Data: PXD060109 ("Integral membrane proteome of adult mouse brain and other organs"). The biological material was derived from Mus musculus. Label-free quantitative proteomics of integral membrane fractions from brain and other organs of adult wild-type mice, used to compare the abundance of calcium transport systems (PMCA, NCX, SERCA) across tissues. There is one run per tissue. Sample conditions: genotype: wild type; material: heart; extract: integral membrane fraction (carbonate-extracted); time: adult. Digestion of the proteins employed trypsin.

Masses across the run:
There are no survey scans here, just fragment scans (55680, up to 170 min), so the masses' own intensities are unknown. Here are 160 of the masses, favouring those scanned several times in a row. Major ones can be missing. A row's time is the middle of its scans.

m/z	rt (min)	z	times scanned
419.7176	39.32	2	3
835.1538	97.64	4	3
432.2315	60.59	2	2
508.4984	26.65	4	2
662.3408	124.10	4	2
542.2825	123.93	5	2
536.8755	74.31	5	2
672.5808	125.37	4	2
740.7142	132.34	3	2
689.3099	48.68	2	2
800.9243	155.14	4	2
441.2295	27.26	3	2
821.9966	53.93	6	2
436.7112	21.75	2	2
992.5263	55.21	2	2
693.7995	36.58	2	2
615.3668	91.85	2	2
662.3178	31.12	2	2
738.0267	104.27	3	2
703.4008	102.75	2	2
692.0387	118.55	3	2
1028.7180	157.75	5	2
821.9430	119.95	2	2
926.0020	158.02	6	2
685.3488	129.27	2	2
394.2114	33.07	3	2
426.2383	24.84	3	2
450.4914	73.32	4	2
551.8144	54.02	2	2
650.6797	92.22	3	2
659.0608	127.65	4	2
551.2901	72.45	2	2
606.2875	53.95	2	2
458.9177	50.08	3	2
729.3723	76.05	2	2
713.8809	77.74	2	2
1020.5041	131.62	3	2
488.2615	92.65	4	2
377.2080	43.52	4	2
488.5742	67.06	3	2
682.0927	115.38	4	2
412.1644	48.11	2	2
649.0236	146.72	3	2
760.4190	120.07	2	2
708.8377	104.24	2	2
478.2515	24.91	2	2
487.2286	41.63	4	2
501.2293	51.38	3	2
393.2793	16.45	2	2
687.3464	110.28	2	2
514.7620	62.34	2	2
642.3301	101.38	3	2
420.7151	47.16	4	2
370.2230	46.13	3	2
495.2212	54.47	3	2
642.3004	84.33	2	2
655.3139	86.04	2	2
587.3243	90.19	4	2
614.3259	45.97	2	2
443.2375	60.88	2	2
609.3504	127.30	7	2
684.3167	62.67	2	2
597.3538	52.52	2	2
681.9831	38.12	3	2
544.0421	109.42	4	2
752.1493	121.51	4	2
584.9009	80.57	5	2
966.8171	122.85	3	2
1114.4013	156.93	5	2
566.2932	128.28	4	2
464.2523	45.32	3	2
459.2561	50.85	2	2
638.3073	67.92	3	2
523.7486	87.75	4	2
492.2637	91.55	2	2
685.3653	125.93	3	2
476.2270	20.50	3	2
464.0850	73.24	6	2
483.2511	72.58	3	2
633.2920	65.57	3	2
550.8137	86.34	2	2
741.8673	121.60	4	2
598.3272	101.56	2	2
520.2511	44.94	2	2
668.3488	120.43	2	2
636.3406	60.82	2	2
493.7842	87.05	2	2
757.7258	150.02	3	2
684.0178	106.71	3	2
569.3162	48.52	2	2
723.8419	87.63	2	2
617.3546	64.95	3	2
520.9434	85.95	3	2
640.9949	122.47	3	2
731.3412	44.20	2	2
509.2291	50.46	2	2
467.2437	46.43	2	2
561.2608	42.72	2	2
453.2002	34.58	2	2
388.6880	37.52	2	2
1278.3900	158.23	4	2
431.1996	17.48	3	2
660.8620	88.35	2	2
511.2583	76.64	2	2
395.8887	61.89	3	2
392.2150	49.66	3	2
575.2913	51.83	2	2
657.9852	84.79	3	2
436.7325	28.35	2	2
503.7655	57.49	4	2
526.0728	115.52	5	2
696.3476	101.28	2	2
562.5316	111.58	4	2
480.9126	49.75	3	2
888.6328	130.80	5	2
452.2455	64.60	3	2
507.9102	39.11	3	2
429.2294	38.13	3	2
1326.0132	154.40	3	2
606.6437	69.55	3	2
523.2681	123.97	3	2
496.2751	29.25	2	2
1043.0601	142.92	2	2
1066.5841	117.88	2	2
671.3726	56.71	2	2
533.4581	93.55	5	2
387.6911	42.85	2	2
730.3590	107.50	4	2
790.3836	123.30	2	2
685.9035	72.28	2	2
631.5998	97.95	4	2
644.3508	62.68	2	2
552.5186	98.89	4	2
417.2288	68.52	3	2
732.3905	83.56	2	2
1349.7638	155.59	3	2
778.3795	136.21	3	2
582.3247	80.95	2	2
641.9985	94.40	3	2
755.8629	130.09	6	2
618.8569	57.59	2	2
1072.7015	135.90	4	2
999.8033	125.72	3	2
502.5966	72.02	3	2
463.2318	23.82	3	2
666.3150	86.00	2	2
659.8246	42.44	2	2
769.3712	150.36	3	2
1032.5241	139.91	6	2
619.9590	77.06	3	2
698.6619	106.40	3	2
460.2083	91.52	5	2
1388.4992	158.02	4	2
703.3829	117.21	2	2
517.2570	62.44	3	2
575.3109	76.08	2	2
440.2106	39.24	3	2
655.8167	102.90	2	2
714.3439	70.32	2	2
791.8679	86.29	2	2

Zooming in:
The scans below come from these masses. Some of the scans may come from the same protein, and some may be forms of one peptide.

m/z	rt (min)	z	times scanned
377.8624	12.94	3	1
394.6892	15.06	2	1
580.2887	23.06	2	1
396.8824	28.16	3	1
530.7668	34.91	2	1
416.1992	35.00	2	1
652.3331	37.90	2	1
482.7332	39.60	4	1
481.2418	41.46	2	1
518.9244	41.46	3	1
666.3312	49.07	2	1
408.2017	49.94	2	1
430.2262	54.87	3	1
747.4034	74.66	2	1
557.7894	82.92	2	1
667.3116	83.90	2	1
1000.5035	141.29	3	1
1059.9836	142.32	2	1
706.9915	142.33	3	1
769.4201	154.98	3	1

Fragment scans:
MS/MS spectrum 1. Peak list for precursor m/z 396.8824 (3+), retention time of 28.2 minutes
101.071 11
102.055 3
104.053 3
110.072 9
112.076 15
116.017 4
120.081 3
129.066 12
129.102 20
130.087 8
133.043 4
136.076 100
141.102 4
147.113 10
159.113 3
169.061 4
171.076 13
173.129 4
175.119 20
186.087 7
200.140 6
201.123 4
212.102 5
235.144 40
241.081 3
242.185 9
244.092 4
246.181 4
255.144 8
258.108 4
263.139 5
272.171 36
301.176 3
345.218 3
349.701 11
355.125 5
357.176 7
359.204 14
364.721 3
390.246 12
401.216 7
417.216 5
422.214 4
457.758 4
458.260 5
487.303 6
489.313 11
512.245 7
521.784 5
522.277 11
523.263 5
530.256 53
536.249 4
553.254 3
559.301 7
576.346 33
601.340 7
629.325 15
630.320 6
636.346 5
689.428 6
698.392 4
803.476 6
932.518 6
Explained peaks: 175.119 y1 +R; 390.246 y3 +SK; 489.313 y4 +V; 576.346 y5 +S; 689.428 y6 +I; 345.218 y6^2; 803.476 y7 +N; 932.518 y8 +E; 559.301 y10^2 +GQ; 129.066 b2 +AG; 457.758 y8-H2O^2; 521.784 y9-H2O^2; 522.277 y9-NH3^2; 101.071 a2; 357.176 int ENI; 102.055 immonium E
Possible sequences: {"AGQENISVSKR": "99%"}

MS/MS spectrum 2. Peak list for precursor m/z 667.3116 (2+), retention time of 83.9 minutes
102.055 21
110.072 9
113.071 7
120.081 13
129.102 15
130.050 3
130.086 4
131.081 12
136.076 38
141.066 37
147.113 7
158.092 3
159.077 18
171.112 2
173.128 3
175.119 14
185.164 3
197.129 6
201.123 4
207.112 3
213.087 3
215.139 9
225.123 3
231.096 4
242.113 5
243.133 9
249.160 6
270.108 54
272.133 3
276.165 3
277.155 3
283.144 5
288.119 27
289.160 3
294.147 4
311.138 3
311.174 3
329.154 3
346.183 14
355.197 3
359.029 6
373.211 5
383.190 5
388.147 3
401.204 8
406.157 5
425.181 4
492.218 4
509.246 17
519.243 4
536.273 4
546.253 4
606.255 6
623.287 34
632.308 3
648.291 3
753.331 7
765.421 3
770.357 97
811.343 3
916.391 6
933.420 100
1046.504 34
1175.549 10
Explained peaks: 175.119 y1 +R; 289.160 y2 +N; 346.183 y3 +G; 509.246 y4 +Y; 623.287 y5 +N; 770.357 y6 +F; 933.420 y7 +Y; 1046.504 y8 +L; 1175.549 y9 +E; 159.077 b2 +GT; 288.119 b3 +E; 401.204 b4 +L; 158.092 y1-NH3; 272.133 y2-NH3; 329.154 y3-NH3; 492.218 y4-NH3; 753.331 y6-NH3; 916.391 y7-NH3; 141.066 b2-H2O; 270.108 b3-H2O; 383.190 b4-H2O; 546.253 b5-H2O; 131.081 a2; 373.211 a4; 213.087 int TE-H2O; 215.139 int EL-CO; 225.123 int EL-H2O; 231.096 int TE; 243.133 int EL; 249.160 int LY-CO; 277.155 int LY; 283.144 int YF-CO; 311.138 int YF; 425.181 int YFN; 102.055 immonium E; 120.081 immonium F; 136.076 immonium Y
Possible sequences: {"GTELYFNYGNR": "99%"}

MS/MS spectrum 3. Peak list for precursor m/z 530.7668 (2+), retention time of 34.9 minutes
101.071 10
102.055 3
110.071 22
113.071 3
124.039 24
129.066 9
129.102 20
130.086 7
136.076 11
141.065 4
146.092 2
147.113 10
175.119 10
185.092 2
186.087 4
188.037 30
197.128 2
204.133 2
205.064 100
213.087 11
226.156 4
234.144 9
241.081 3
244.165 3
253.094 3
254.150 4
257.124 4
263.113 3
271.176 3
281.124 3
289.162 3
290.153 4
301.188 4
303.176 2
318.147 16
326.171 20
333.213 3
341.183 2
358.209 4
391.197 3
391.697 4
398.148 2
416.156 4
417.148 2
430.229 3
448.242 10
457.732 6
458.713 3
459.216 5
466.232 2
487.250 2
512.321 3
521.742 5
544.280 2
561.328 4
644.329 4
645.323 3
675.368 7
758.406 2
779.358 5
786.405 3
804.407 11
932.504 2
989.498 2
Compared with scan 1, the neutral mass is about 128.11 Da lighter. Shared peaks include that scan's b2. Moved by the same mass: scan 1's y5 to 448.242 (y4 here), y6 to 561.328 (y5 here), y7 to 675.368 (y6 here), y8 to 804.407 (y7 here).
Explained peaks: 147.113 y1 +K; 234.144 y2 +S; 333.213 y3 +V; 448.242 y4 +S[Formyl]; 561.328 y5 +I; 675.368 y6 +N; 804.407 y7 +E; 989.498 y9 +GQ; 129.066 b2 +AG; 257.124 b3 +Q; 129.102 y1-H2O; 130.086 y1-NH3; 430.229 y4-H2O; 786.405 y7-H2O; 457.732 y8-H2O^2; 101.071 a2; 102.055 immonium E
Possible sequences: {"AGQENIS[Formyl]VSK": "90%"}

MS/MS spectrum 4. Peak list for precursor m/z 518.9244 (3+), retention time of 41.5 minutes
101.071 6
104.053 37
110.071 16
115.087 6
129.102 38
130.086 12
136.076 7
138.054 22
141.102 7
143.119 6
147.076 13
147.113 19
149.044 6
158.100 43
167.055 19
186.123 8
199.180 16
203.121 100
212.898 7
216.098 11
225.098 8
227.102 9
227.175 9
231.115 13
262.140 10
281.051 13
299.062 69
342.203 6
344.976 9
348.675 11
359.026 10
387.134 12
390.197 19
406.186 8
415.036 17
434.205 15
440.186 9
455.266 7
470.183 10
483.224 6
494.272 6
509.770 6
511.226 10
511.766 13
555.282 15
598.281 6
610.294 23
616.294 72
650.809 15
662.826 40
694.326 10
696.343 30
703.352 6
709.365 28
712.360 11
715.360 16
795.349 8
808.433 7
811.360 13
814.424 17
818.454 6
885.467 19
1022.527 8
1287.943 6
Explained peaks: 147.113 y1 +K; 262.140 y2 +D; 390.197 y4 +GA; 616.294 y6 +PE; 715.360 y7 +V; 814.424 y8 +V; 885.467 y9 +A; 1022.527 y10 +H; 511.766 y10^2; 555.282 y11^2 +S; 662.826 y13^2 +SQ; 712.360 y14^2 +V; 231.115 b2 +MV; 129.102 y1-H2O; 130.086 y1-NH3; 598.281 y6-H2O; 703.352 y14-H2O^2; 203.121 a2; 216.098 int SQ; 225.098 int SH; 227.102 int PE; 440.186 int SQSH; 101.071 immonium Q; 104.053 immonium M; 110.071 immonium H
Possible sequences: {"MVSQSHAVVPEGADK": "99%"}

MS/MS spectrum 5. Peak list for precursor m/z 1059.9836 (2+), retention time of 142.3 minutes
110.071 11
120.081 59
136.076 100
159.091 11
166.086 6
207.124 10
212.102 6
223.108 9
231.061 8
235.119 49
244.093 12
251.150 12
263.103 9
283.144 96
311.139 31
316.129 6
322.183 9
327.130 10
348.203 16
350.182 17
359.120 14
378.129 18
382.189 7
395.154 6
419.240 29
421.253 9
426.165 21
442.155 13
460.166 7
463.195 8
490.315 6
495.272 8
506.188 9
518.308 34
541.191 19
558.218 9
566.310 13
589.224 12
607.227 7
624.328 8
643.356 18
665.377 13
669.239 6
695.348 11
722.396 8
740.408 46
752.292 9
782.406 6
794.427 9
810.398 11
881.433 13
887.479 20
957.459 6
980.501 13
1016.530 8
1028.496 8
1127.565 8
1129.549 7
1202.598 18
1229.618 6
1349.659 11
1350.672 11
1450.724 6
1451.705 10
Explained peaks: 166.086 y1 +F; 223.108 y2 +G; 643.356 y6; 740.408 y7 +P; 887.479 y8 +F; 1016.530 y9 +E; 1202.598 y10 +W; 1349.659 y11 +F; 1450.724 y12 +T; 311.139 b2 +YF; 426.165 b3 +D; 541.191 b4 +D; 752.292 b6-H2O; 283.144 a2; 207.124 int PH-CO; 231.061 int DD; 235.119 int PH; 244.093 int DQ; 251.150 int HL; 263.103 int FD; 316.129 int WE; 348.203 int PHL; 359.120 int DDQ; 378.129 int FDD; 382.189 int FPH; 419.240 int PHLA; 421.253 int HLAV; 460.166 int DDQT; 463.195 int FWE; 495.272 int FPHL; 506.188 int FDDQ; 518.308 int PHLAV; 110.071 immonium H; 120.081 immonium F; 136.076 immonium Y; 159.091 immonium W; 1350.672 y11 isotope
Possible sequences: {"YFDDQTFWEFPHLAVGF": "99%"}

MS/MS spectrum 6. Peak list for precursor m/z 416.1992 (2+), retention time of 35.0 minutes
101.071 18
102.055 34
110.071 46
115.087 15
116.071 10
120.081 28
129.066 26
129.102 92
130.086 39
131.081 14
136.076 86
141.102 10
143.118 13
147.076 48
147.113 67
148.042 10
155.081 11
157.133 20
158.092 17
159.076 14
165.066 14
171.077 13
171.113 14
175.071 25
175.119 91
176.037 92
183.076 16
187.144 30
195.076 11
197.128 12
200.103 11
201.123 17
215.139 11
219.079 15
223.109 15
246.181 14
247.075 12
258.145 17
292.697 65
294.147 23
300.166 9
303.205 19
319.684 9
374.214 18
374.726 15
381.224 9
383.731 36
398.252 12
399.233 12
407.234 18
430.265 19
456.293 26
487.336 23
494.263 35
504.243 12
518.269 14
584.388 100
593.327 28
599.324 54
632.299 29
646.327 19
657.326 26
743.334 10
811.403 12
Explained peaks: 147.113 y1 +K; 294.147 y2 +M[Oxidation]; 407.234 y3 +L; 494.263 y4 +S; 657.326 y5 +Y; 175.071 b2 +SS; 129.102 y1-H2O; 130.086 y1-NH3; 430.265 y4-CH4SO; 593.327 y5-CH4SO; 147.076 a2; 136.076 immonium Y
Possible sequences: {"SSYSLM[Oxidation]K": "99%"}

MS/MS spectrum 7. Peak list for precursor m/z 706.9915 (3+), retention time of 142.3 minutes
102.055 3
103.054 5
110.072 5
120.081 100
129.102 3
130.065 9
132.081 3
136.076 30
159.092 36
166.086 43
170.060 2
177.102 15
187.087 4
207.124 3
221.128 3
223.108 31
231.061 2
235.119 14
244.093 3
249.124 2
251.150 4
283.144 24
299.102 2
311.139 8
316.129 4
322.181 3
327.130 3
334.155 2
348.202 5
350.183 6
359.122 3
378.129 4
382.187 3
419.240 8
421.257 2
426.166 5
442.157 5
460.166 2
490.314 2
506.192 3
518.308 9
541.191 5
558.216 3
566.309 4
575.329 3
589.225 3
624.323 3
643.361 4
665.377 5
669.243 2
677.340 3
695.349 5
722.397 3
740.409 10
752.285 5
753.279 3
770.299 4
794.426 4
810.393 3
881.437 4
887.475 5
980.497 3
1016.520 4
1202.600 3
Same neutral mass as scan 5, at another charge and at about the same time. Shared peaks include that scan's b4, y1, y2, y6, y7, y8, y9 and y10.
Explained peaks: 166.086 y1 +F; 223.108 y2 +G; 643.361 y6; 740.409 y7 +P; 887.475 y8 +F; 1016.520 y9 +E; 1202.600 y10 +W; 311.139 b2 +YF; 426.166 b3 +D; 541.191 b4 +D; 770.299 b6 +QT; 752.285 b6-H2O; 753.279 b6-NH3; 283.144 a2; 207.124 int PH-CO; 221.128 int TF-CO; 231.061 int DD; 235.119 int PH; 244.093 int DQ; 249.124 int TF; 251.150 int HL; 316.129 int WE; 334.155 int FW; 348.202 int PHL; 359.122 int DDQ; 378.129 int FDD; 382.187 int FPH; 419.240 int PHLA; 421.257 int HLAV; 460.166 int DDQT; 506.192 int FDDQ; 518.308 int PHLAV; 575.329 int PHLAVG; 102.055 immonium E; 110.072 immonium H; 120.081 immonium F; 136.076 immonium Y; 159.092 immonium W
Possible sequences: {"YFDDQTFWEFPHLAVGF": "99%"}

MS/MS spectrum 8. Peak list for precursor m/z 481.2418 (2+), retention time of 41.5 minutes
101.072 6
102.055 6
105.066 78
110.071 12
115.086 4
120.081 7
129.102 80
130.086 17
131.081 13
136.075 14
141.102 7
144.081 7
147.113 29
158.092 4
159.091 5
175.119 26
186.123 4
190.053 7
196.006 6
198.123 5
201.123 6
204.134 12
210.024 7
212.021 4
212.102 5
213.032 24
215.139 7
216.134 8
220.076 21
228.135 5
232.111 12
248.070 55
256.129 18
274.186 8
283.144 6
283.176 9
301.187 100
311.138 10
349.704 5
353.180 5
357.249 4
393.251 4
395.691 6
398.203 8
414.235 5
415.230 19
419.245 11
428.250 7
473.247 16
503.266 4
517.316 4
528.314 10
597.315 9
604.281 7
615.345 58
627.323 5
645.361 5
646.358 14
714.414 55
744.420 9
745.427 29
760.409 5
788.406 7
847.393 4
Explained peaks: 147.113 y1 +K; 204.134 y2 +G; 301.187 y3 +P; 415.230 y4 +N; 528.314 y5 +L; 615.345 y6 +S; 714.414 y7 +V; 248.070 b2 +SC[Carbamidomethyl]; 129.102 y1-H2O; 130.086 y1-NH3; 186.123 y2-H2O; 283.176 y3-H2O; 398.203 y4-NH3; 220.076 a2; 414.235 int VSLN
Possible sequences: {"SC[Carbamidomethyl]VSLNPGK": "99%"}

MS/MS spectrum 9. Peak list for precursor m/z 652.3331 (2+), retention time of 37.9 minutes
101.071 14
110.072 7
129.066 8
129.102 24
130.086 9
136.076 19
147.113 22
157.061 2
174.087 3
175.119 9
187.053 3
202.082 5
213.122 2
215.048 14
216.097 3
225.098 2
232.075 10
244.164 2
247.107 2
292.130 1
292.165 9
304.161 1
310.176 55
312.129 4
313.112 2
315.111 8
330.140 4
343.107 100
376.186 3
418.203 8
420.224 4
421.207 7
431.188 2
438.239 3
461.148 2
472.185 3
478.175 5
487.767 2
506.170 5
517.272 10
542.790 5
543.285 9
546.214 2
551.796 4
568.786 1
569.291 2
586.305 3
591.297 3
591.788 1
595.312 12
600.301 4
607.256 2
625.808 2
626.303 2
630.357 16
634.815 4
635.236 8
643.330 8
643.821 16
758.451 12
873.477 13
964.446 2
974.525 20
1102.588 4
Explained peaks: 175.119 y1 +R; 304.161 y2 +E; 418.203 y3 +N; 517.272 y4 +V; 630.357 y5 +L; 758.451 y6 +K; 873.477 y7 +D; 974.525 y8 +T; 487.767 y8^2; 1102.588 y9 +Q; 551.796 y9^2; 595.312 y10^2 +S; 202.082 b2 +NS; 330.140 b3 +Q; 431.188 b4 +T; 546.214 b5 +D; 542.790 y9-H2O^2; 543.285 y9-NH3^2; 586.305 y10-H2O^2; 312.129 b3-H2O; 313.112 b3-NH3; 174.087 a2; 643.330 precursor-H2O^2; 643.821 precursor-NH3^2; 101.071 immonium Q
Possible sequences: {"NSQTDKLVNER": "99%"}

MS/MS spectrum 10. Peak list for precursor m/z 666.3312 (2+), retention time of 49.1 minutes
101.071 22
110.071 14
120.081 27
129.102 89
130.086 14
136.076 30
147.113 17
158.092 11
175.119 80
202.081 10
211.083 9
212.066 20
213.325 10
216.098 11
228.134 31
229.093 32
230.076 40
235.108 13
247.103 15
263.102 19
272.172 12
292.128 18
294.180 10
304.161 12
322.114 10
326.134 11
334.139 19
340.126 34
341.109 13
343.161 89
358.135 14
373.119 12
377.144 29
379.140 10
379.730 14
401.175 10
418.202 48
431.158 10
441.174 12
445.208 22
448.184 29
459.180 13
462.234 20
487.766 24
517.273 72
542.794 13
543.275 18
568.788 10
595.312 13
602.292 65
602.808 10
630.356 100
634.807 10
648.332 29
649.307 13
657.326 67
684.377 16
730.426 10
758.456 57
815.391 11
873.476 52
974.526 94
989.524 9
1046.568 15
Compared with scan 9, the neutral mass is about 28.00 Da heavier. The peaks in common include that scan's y3, y4, y5, y6, y7, y8, y8^2 and y10^2. Moved by the same mass: that scan's b2 to 230.076, b3 to 358.135, b4 to 459.180.
Explained peaks: 175.119 y1 +R; 304.161 y2 +E; 418.202 y3 +N; 517.273 y4 +V; 630.356 y5 +L; 758.456 y6 +K; 379.730 y6^2; 873.476 y7 +D; 974.526 y8 +T; 487.766 y8^2; 595.312 y10^2 +SQ; 230.076 b2 +[Formyl]-NS; 358.135 b3 +Q; 459.180 b4 +T; 815.391 b7 +DKL; 158.092 y1-NH3; 401.175 y3-NH3; 542.794 y9-H2O^2; 212.066 b2-H2O; 340.126 b3-H2O; 341.109 b3-NH3; 441.174 b4-H2O; 202.081 a2; 657.326 precursor-H2O^2; 216.098 int SQ; 343.161 int VNE; 101.071 immonium Q
Possible sequences: {"[Formyl]-NSQTDKLVNER": "90%"}

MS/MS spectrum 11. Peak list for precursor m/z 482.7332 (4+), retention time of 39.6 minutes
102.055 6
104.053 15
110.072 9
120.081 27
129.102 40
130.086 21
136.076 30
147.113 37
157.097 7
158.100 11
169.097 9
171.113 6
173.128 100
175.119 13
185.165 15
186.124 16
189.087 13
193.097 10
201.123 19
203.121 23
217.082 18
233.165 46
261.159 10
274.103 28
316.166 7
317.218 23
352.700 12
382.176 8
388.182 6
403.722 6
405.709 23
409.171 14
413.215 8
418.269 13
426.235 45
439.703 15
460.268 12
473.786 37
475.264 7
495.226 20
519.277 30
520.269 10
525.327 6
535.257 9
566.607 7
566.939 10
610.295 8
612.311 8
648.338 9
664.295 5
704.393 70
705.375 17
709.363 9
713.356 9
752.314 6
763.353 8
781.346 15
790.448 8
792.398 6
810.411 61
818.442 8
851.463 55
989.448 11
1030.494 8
Against scan 4, the neutral mass is about 373.15 Da heavier. Shifted by that mass: that scan's y1 to 520.269 (y4 here), y4 to 763.353 (y7 here), y6 to 989.448 (y9 here).
Explained peaks: 175.119 y1 +R; 520.269 y4 +KGC[Carbamidomethyl]; 763.353 y7 +GAD; 382.176 y7^2; 989.448 y9 +PE; 495.226 y9^2; 566.607 y16^3; 203.121 a2; 102.055 immonium E; 104.053 immonium M; 110.072 immonium H; 566.939 y16^3 isotope
Possible sequences: {"MVSQSHAVVPEGADKGC[Carbamidomethyl]R": "90%"}
Probable co-eluting peptide: SLSEGYPTAQHEK (3+), giving 147.113 y1; 201.123 b2; 413.215 y3; 612.311 y5; 713.356 y6; 810.411 y7; 1030.494 y9

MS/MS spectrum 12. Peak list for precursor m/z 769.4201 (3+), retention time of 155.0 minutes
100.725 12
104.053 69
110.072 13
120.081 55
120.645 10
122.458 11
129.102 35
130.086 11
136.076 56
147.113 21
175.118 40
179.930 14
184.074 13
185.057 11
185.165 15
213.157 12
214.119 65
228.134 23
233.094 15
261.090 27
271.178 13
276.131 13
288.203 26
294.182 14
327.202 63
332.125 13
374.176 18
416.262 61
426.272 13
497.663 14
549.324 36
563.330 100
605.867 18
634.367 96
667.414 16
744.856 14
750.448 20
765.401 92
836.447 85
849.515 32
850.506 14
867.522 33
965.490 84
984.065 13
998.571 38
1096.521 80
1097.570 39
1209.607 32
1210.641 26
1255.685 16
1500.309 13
Explained peaks: 175.118 y1 +R; 288.203 y2 +I; 416.262 y4 +GA; 563.330 y5 +F; 634.367 y6 +A; 765.401 y7 +M; 836.447 y8 +A; 965.490 y9 +E; 1096.521 y10 +M; 1209.607 y11 +L; 214.119 b2 +VN; 327.202 b3 +L; 426.272 b4 +V; 667.414 b6 +QL; 867.522 b8 +TV; 998.571 b9 +M; 271.178 y2-NH3; 750.448 b7-H2O; 849.515 b8-H2O; 850.506 b8-NH3; 228.134 int NL; 233.094 int ME-CO; 261.090 int ME; 332.125 int MEA; 374.176 int LME; 104.053 immonium M; 120.081 immonium F
Possible sequences: {"VNLVQLTVMVLMEAMAFGAIR": "99%"}

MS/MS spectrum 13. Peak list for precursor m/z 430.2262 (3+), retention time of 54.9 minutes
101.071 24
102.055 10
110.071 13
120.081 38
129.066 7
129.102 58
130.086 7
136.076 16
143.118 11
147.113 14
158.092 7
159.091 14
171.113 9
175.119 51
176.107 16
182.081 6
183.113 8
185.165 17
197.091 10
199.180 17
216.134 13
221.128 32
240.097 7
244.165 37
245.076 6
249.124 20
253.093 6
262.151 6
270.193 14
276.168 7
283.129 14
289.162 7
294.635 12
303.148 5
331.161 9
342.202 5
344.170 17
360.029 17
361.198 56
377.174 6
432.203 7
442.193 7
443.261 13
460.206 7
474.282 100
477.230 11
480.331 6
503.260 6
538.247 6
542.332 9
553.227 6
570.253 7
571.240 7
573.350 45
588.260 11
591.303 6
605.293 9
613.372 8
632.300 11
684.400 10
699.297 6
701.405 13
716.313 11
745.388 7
Explained peaks: 175.119 y1 +R; 361.198 y2 +W; 474.282 y3 +I; 573.350 y4 +V; 701.405 y5 +Q; 216.134 b2 +SK; 331.161 b3 +D; 460.206 b4 +E; 588.260 b5 +Q; 294.635 b5^2; 158.092 y1-NH3; 344.170 y2-NH3; 442.193 b4-H2O; 570.253 b5-H2O; 571.240 b5-NH3; 699.297 b6-NH3; 245.076 int DE; 101.071 immonium Q; 102.055 immonium E; 159.091 immonium W
Possible sequences: {"SKDEQQVIWR": "99%"}

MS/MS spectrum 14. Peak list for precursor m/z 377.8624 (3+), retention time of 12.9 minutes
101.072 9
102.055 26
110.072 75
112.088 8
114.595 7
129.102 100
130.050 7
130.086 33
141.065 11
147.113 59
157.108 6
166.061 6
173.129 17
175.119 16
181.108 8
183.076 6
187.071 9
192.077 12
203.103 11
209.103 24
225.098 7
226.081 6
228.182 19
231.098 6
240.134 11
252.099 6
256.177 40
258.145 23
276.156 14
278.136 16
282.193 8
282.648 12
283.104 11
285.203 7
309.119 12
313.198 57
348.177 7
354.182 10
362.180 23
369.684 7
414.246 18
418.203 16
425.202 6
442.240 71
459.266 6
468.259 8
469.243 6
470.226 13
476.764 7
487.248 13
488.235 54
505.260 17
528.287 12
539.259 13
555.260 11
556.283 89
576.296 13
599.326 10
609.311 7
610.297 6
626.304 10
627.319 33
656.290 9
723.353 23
Explained peaks: 147.113 y1 +K; 276.156 y2 +E; 505.260 y4 +QT; 576.296 y5 +A; 488.235 y9^2; 256.177 b2 +RV; 313.198 b3 +G; 442.240 b4 +E; 556.283 b5 +N; 627.319 b6 +A; 129.102 y1-H2O; 130.086 y1-NH3; 258.145 y2-H2O; 487.248 y4-H2O; 539.259 b5-NH3; 609.311 b6-H2O; 610.297 b6-NH3; 228.182 a2; 285.203 a3; 414.246 a4; 528.287 a5; 599.326 a6; 187.071 int GE; 203.103 int TE-CO; 231.098 int TE; 101.072 immonium Q; 102.055 immonium E; 112.088 immonium R-NH3
Possible sequences: {"RVGENAQTEK": "99%"}

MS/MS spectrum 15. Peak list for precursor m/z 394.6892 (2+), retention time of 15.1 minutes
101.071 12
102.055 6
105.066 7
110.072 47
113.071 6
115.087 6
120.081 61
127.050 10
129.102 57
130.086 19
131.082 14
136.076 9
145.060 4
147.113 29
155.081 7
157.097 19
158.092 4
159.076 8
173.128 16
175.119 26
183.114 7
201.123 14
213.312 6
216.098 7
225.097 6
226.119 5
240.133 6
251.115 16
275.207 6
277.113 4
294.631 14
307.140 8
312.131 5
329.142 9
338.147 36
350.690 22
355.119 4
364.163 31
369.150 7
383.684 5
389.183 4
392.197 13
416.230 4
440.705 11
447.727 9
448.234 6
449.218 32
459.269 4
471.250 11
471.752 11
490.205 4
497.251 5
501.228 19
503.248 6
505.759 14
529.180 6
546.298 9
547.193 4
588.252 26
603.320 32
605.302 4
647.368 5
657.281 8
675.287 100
Explained peaks: 147.113 y1 +K; 307.140 y2 +C[Carbamidomethyl]; 364.163 y3 +G; 501.228 y4 +H; 251.115 y4^2; 588.252 y5 +S; 294.631 y5^2; 675.287 y6 +S; 338.147 y6^2; 201.123 b2 +IS; 129.102 y1-H2O; 130.086 y1-NH3; 657.281 y6-H2O; 329.142 y6-H2O^2; 183.114 b2-H2O; 173.128 a2; 225.097 int SH; 312.131 int SSH; 355.119 int HGC[Carbamidomethyl]; 369.150 int SSHG; 110.072 immonium H
Possible sequences: {"ISSHGC[Carbamidomethyl]K": "99%"}

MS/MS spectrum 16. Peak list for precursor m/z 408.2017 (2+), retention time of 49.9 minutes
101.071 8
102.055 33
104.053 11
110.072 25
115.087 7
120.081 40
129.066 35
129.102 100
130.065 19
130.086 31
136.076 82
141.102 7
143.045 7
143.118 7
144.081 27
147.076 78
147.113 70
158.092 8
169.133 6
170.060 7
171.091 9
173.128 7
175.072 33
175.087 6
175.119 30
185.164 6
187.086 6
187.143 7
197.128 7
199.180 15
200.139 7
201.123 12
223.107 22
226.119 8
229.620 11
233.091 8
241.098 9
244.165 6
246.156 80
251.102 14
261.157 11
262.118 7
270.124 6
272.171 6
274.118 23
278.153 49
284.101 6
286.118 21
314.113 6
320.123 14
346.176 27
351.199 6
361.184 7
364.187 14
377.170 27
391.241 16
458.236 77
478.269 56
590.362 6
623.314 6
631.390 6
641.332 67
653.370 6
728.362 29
Against scan 6, the neutral mass is about 16.00 Da lighter. The peaks in common include scan 6's b2 and y1. Shifted by that mass: that scan's y2 to 278.153, y3 to 391.241, y4 to 478.269, y5 to 641.332.
Explained peaks: 147.113 y1 +K; 278.153 y2 +M; 391.241 y3 +L; 478.269 y4 +S; 641.332 y5 +Y; 728.362 y6 +S; 175.072 b2 +SS; 129.102 y1-H2O; 130.086 y1-NH3; 320.123 b3-H2O; 147.076 a2; 346.176 int YSL-H2O; 364.187 int YSL; 104.053 immonium M; 136.076 immonium Y
Possible sequences: {"SSYSLMK": "99%"}

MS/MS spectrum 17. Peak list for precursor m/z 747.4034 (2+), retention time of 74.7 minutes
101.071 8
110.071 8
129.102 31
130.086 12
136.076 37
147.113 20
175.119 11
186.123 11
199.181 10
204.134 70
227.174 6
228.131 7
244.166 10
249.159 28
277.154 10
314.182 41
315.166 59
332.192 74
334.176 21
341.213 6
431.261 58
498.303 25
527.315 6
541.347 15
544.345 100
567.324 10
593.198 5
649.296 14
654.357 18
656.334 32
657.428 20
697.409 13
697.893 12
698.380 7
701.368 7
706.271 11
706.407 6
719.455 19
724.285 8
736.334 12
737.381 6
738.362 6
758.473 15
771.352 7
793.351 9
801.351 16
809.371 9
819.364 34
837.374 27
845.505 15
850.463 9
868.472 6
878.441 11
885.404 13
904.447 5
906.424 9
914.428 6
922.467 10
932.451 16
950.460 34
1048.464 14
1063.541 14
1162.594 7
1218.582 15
Explained peaks: 147.113 y1 +K; 204.134 y2 +G; 332.192 y3 +Q; 431.261 y4 +V; 544.345 y5 +L; 657.428 y6 +I; 758.473 y7 +T; 845.505 y8 +S; 227.174 b2 +IL; 498.303 b4 +DR; 649.296 b5 +C[Trioxidation]; 736.334 b6 +S; 837.374 b7 +T; 950.460 b8 +I; 1063.541 b9 +L; 129.102 y1-H2O; 130.086 y1-NH3; 186.123 y2-H2O; 314.182 y3-H2O; 315.166 y3-NH3; 527.315 y5-NH3; 819.364 b7-H2O; 932.451 b8-H2O; 199.181 a2; 922.467 a8; 101.071 immonium Q
Possible sequences: {"ILDRC[Trioxidation]STILVQGK": "90%"}

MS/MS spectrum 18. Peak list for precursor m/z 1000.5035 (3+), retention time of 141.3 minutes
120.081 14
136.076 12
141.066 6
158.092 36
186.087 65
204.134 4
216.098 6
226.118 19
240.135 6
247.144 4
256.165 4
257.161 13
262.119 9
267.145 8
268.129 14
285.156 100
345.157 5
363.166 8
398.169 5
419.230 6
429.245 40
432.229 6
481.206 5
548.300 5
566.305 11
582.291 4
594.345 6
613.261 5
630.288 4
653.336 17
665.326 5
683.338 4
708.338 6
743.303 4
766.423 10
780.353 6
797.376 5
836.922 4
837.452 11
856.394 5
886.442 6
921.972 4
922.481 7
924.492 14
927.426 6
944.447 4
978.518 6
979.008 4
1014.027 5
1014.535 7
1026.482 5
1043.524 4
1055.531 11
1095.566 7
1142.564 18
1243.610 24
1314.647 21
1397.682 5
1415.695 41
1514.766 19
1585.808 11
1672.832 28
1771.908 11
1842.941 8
Explained peaks: 204.134 y2 +GK; 429.245 y4 +PQ; 566.305 y5 +H; 653.336 y6 +S; 766.423 y7 +L; 837.452 y8 +A; 419.230 y8^2; 924.492 y9 +S; 1055.531 y10 +M; 1142.564 y11 +S; 1243.610 y12 +T; 1314.647 y13 +A; 1415.695 y14 +T; 1514.766 y15 +V; 1585.808 y16 +A; 1672.832 y17 +S; 836.922 y17^2; 1771.908 y18 +V; 1842.941 y19 +A; 921.972 y19^2; 978.518 y20^2 +L; 1014.027 y21^2 +A; 1095.566 y22^2 +Y; 186.087 b2 +NA; 285.156 b3 +V; 432.229 b4 +F; 267.145 b3-H2O; 268.129 b3-NH3; 630.288 b6-NH3; 1397.682 b13-NH3; 158.092 a2; 257.161 a3; 216.098 int NT; 226.118 int PQ; 247.144 int VF; 256.165 int ALA; 262.119 int FN; 345.157 int FNT-H2O; 363.166 int FNT; 398.169 int YYA; 120.081 immonium F; 136.076 immonium Y; 922.481 y19^2 isotope; 1014.535 y21^2 isotope
Possible sequences: {"NAVFNTYYALAVSAVTATSMSALSHPQGK": "99%"}

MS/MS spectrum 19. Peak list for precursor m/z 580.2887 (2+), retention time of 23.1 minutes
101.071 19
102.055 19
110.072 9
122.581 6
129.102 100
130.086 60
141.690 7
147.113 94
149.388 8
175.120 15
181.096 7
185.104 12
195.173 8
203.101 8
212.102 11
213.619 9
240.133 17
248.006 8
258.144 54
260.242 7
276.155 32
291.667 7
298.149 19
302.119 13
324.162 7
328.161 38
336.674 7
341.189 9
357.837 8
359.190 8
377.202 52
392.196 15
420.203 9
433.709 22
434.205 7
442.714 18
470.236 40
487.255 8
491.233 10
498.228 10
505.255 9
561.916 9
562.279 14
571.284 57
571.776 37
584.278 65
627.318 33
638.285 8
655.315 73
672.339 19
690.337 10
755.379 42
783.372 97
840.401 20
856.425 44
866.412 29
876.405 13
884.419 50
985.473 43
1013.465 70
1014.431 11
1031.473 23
Against scan 14, the neutral mass is about 28.00 Da heavier. Recurring here: that scan's y1, y2 and y4. Moved by the same mass: scan 14's b3 to 341.189, b4 to 470.236, b5 to 584.278, b6 to 655.315.
Explained peaks: 147.113 y1 +K; 276.155 y2 +E; 377.202 y3 +T; 505.255 y4 +Q; 690.337 y6 +NA; 876.405 y8 +GE; 185.104 b1 +[Formyl]-R; 341.189 b3 +VG; 470.236 b4 +E; 584.278 b5 +N; 655.315 b6 +A; 328.161 b6^2; 783.372 b7 +Q; 884.419 b8 +T; 442.714 b8^2; 1013.465 b9 +E; 129.102 y1-H2O; 130.086 y1-NH3; 258.144 y2-H2O; 359.190 y3-H2O; 487.255 y4-H2O; 324.162 b3-NH3; 638.285 b6-NH3; 866.412 b8-H2O; 433.709 b8-H2O^2; 434.205 b8-NH3^2; 498.228 b9-H2O^2; 627.318 a6; 755.379 a7; 856.425 a8; 985.473 a9; 571.284 precursor-H2O^2; 571.776 precursor-NH3^2; 101.071 immonium Q; 102.055 immonium E
Possible sequences: {"[Formyl]-RVGENAQTEK": "90%"}

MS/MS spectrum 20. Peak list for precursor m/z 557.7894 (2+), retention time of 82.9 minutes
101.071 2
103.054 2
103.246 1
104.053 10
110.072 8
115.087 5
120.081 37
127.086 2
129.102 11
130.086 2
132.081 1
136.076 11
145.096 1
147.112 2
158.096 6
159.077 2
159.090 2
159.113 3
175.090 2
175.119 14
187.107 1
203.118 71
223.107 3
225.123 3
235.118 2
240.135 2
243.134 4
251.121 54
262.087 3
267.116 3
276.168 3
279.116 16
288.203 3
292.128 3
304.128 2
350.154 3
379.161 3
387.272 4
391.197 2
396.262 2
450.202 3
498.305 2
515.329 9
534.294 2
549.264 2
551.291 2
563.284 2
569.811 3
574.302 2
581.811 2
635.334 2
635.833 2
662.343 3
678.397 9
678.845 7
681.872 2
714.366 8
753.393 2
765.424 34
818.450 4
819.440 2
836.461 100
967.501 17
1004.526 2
Explained peaks: 175.119 y1 +R; 288.203 y2 +L; 387.272 y3 +V; 515.329 y4 +Q; 678.397 y5 +Y; 765.424 y6 +S; 836.461 y7 +A; 967.501 y8 +M; 279.116 b2 +FM; 350.154 b3 +A; 498.305 y4-NH3; 818.450 y7-H2O; 819.440 y7-NH3; 251.121 a2; 159.077 int AS; 292.128 int YQ; 379.161 int SYQ; 391.197 int YQV; 450.202 int ASYQ; 101.071 immonium Q; 104.053 immonium M; 120.081 immonium F; 136.076 immonium Y
Possible sequences: {"FMASYQVLR": "99%"}

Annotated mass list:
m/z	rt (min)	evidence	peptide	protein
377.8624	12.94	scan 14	RVGENAQTEK	Rhd
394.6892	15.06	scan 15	ISSHGC[Carbamidomethyl]K	Atp1a2
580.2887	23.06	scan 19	[Formyl]-RVGENAQTEK	Rhd
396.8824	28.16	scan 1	AGQENISVSKR	Atp1a2
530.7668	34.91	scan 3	AGQENIS[Formyl]VSK	Atp1a2
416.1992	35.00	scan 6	SSYSLM[Oxidation]K	Mrc1
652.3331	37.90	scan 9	NSQTDKLVNER	Atp1a2
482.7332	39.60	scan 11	MVSQSHAVVPEGADKGC[Carbamidomethyl]R	Mrc1
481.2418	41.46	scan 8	SC[Carbamidomethyl]VSLNPGK	Mrc1
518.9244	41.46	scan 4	MVSQSHAVVPEGADK	Mrc1
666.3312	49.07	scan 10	[Formyl]-NSQTDKLVNER	Atp1a2
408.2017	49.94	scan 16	SSYSLMK	Mrc1
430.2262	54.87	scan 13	SKDEQQVIWR	Mrc1
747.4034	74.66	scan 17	ILDRC[Trioxidation]STILVQGK	Atp1a2
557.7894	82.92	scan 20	FMASYQVLR	Rhd
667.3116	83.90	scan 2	GTELYFNYGNR	Mrc1
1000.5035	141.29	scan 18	NAVFNTYYALAVSAVTATSMSALSHPQGK	Rhd
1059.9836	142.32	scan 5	YFDDQTFWEFPHLAVGF	Rhd
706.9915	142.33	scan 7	YFDDQTFWEFPHLAVGF	Rhd
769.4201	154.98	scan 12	VNLVQLTVMVLMEAMAFGAIR	Rhd

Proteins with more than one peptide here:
- Scans 1, 3, 9, 10, 15 and 17: 5 peptides of Sodium/potassium-transporting ATPase subunit alpha-2 (Atp1a2, Q6PIE5). These scans cover residues 204-210, 433-443, 511-523 and 835-845 of its 1020 residues.
- Scans 2, 4, 6, 8, 11, 13 and 16: 6 peptides of Macrophage mannose receptor 1 (Mrc1, Q61830). These scans cover residues 112-122, 315-323, 488-505, 692-701 and 1104-1110 of its 1456 residues.
- Scans 5, 7, 12, 14, 18, 19 and 20: 5 peptides of Blood group Rh(D) polypeptide (Rhd, Q8CF94). These scans cover residues 43-51, 133-153, 193-202, 239-267 and 402-418 of its 418 residues.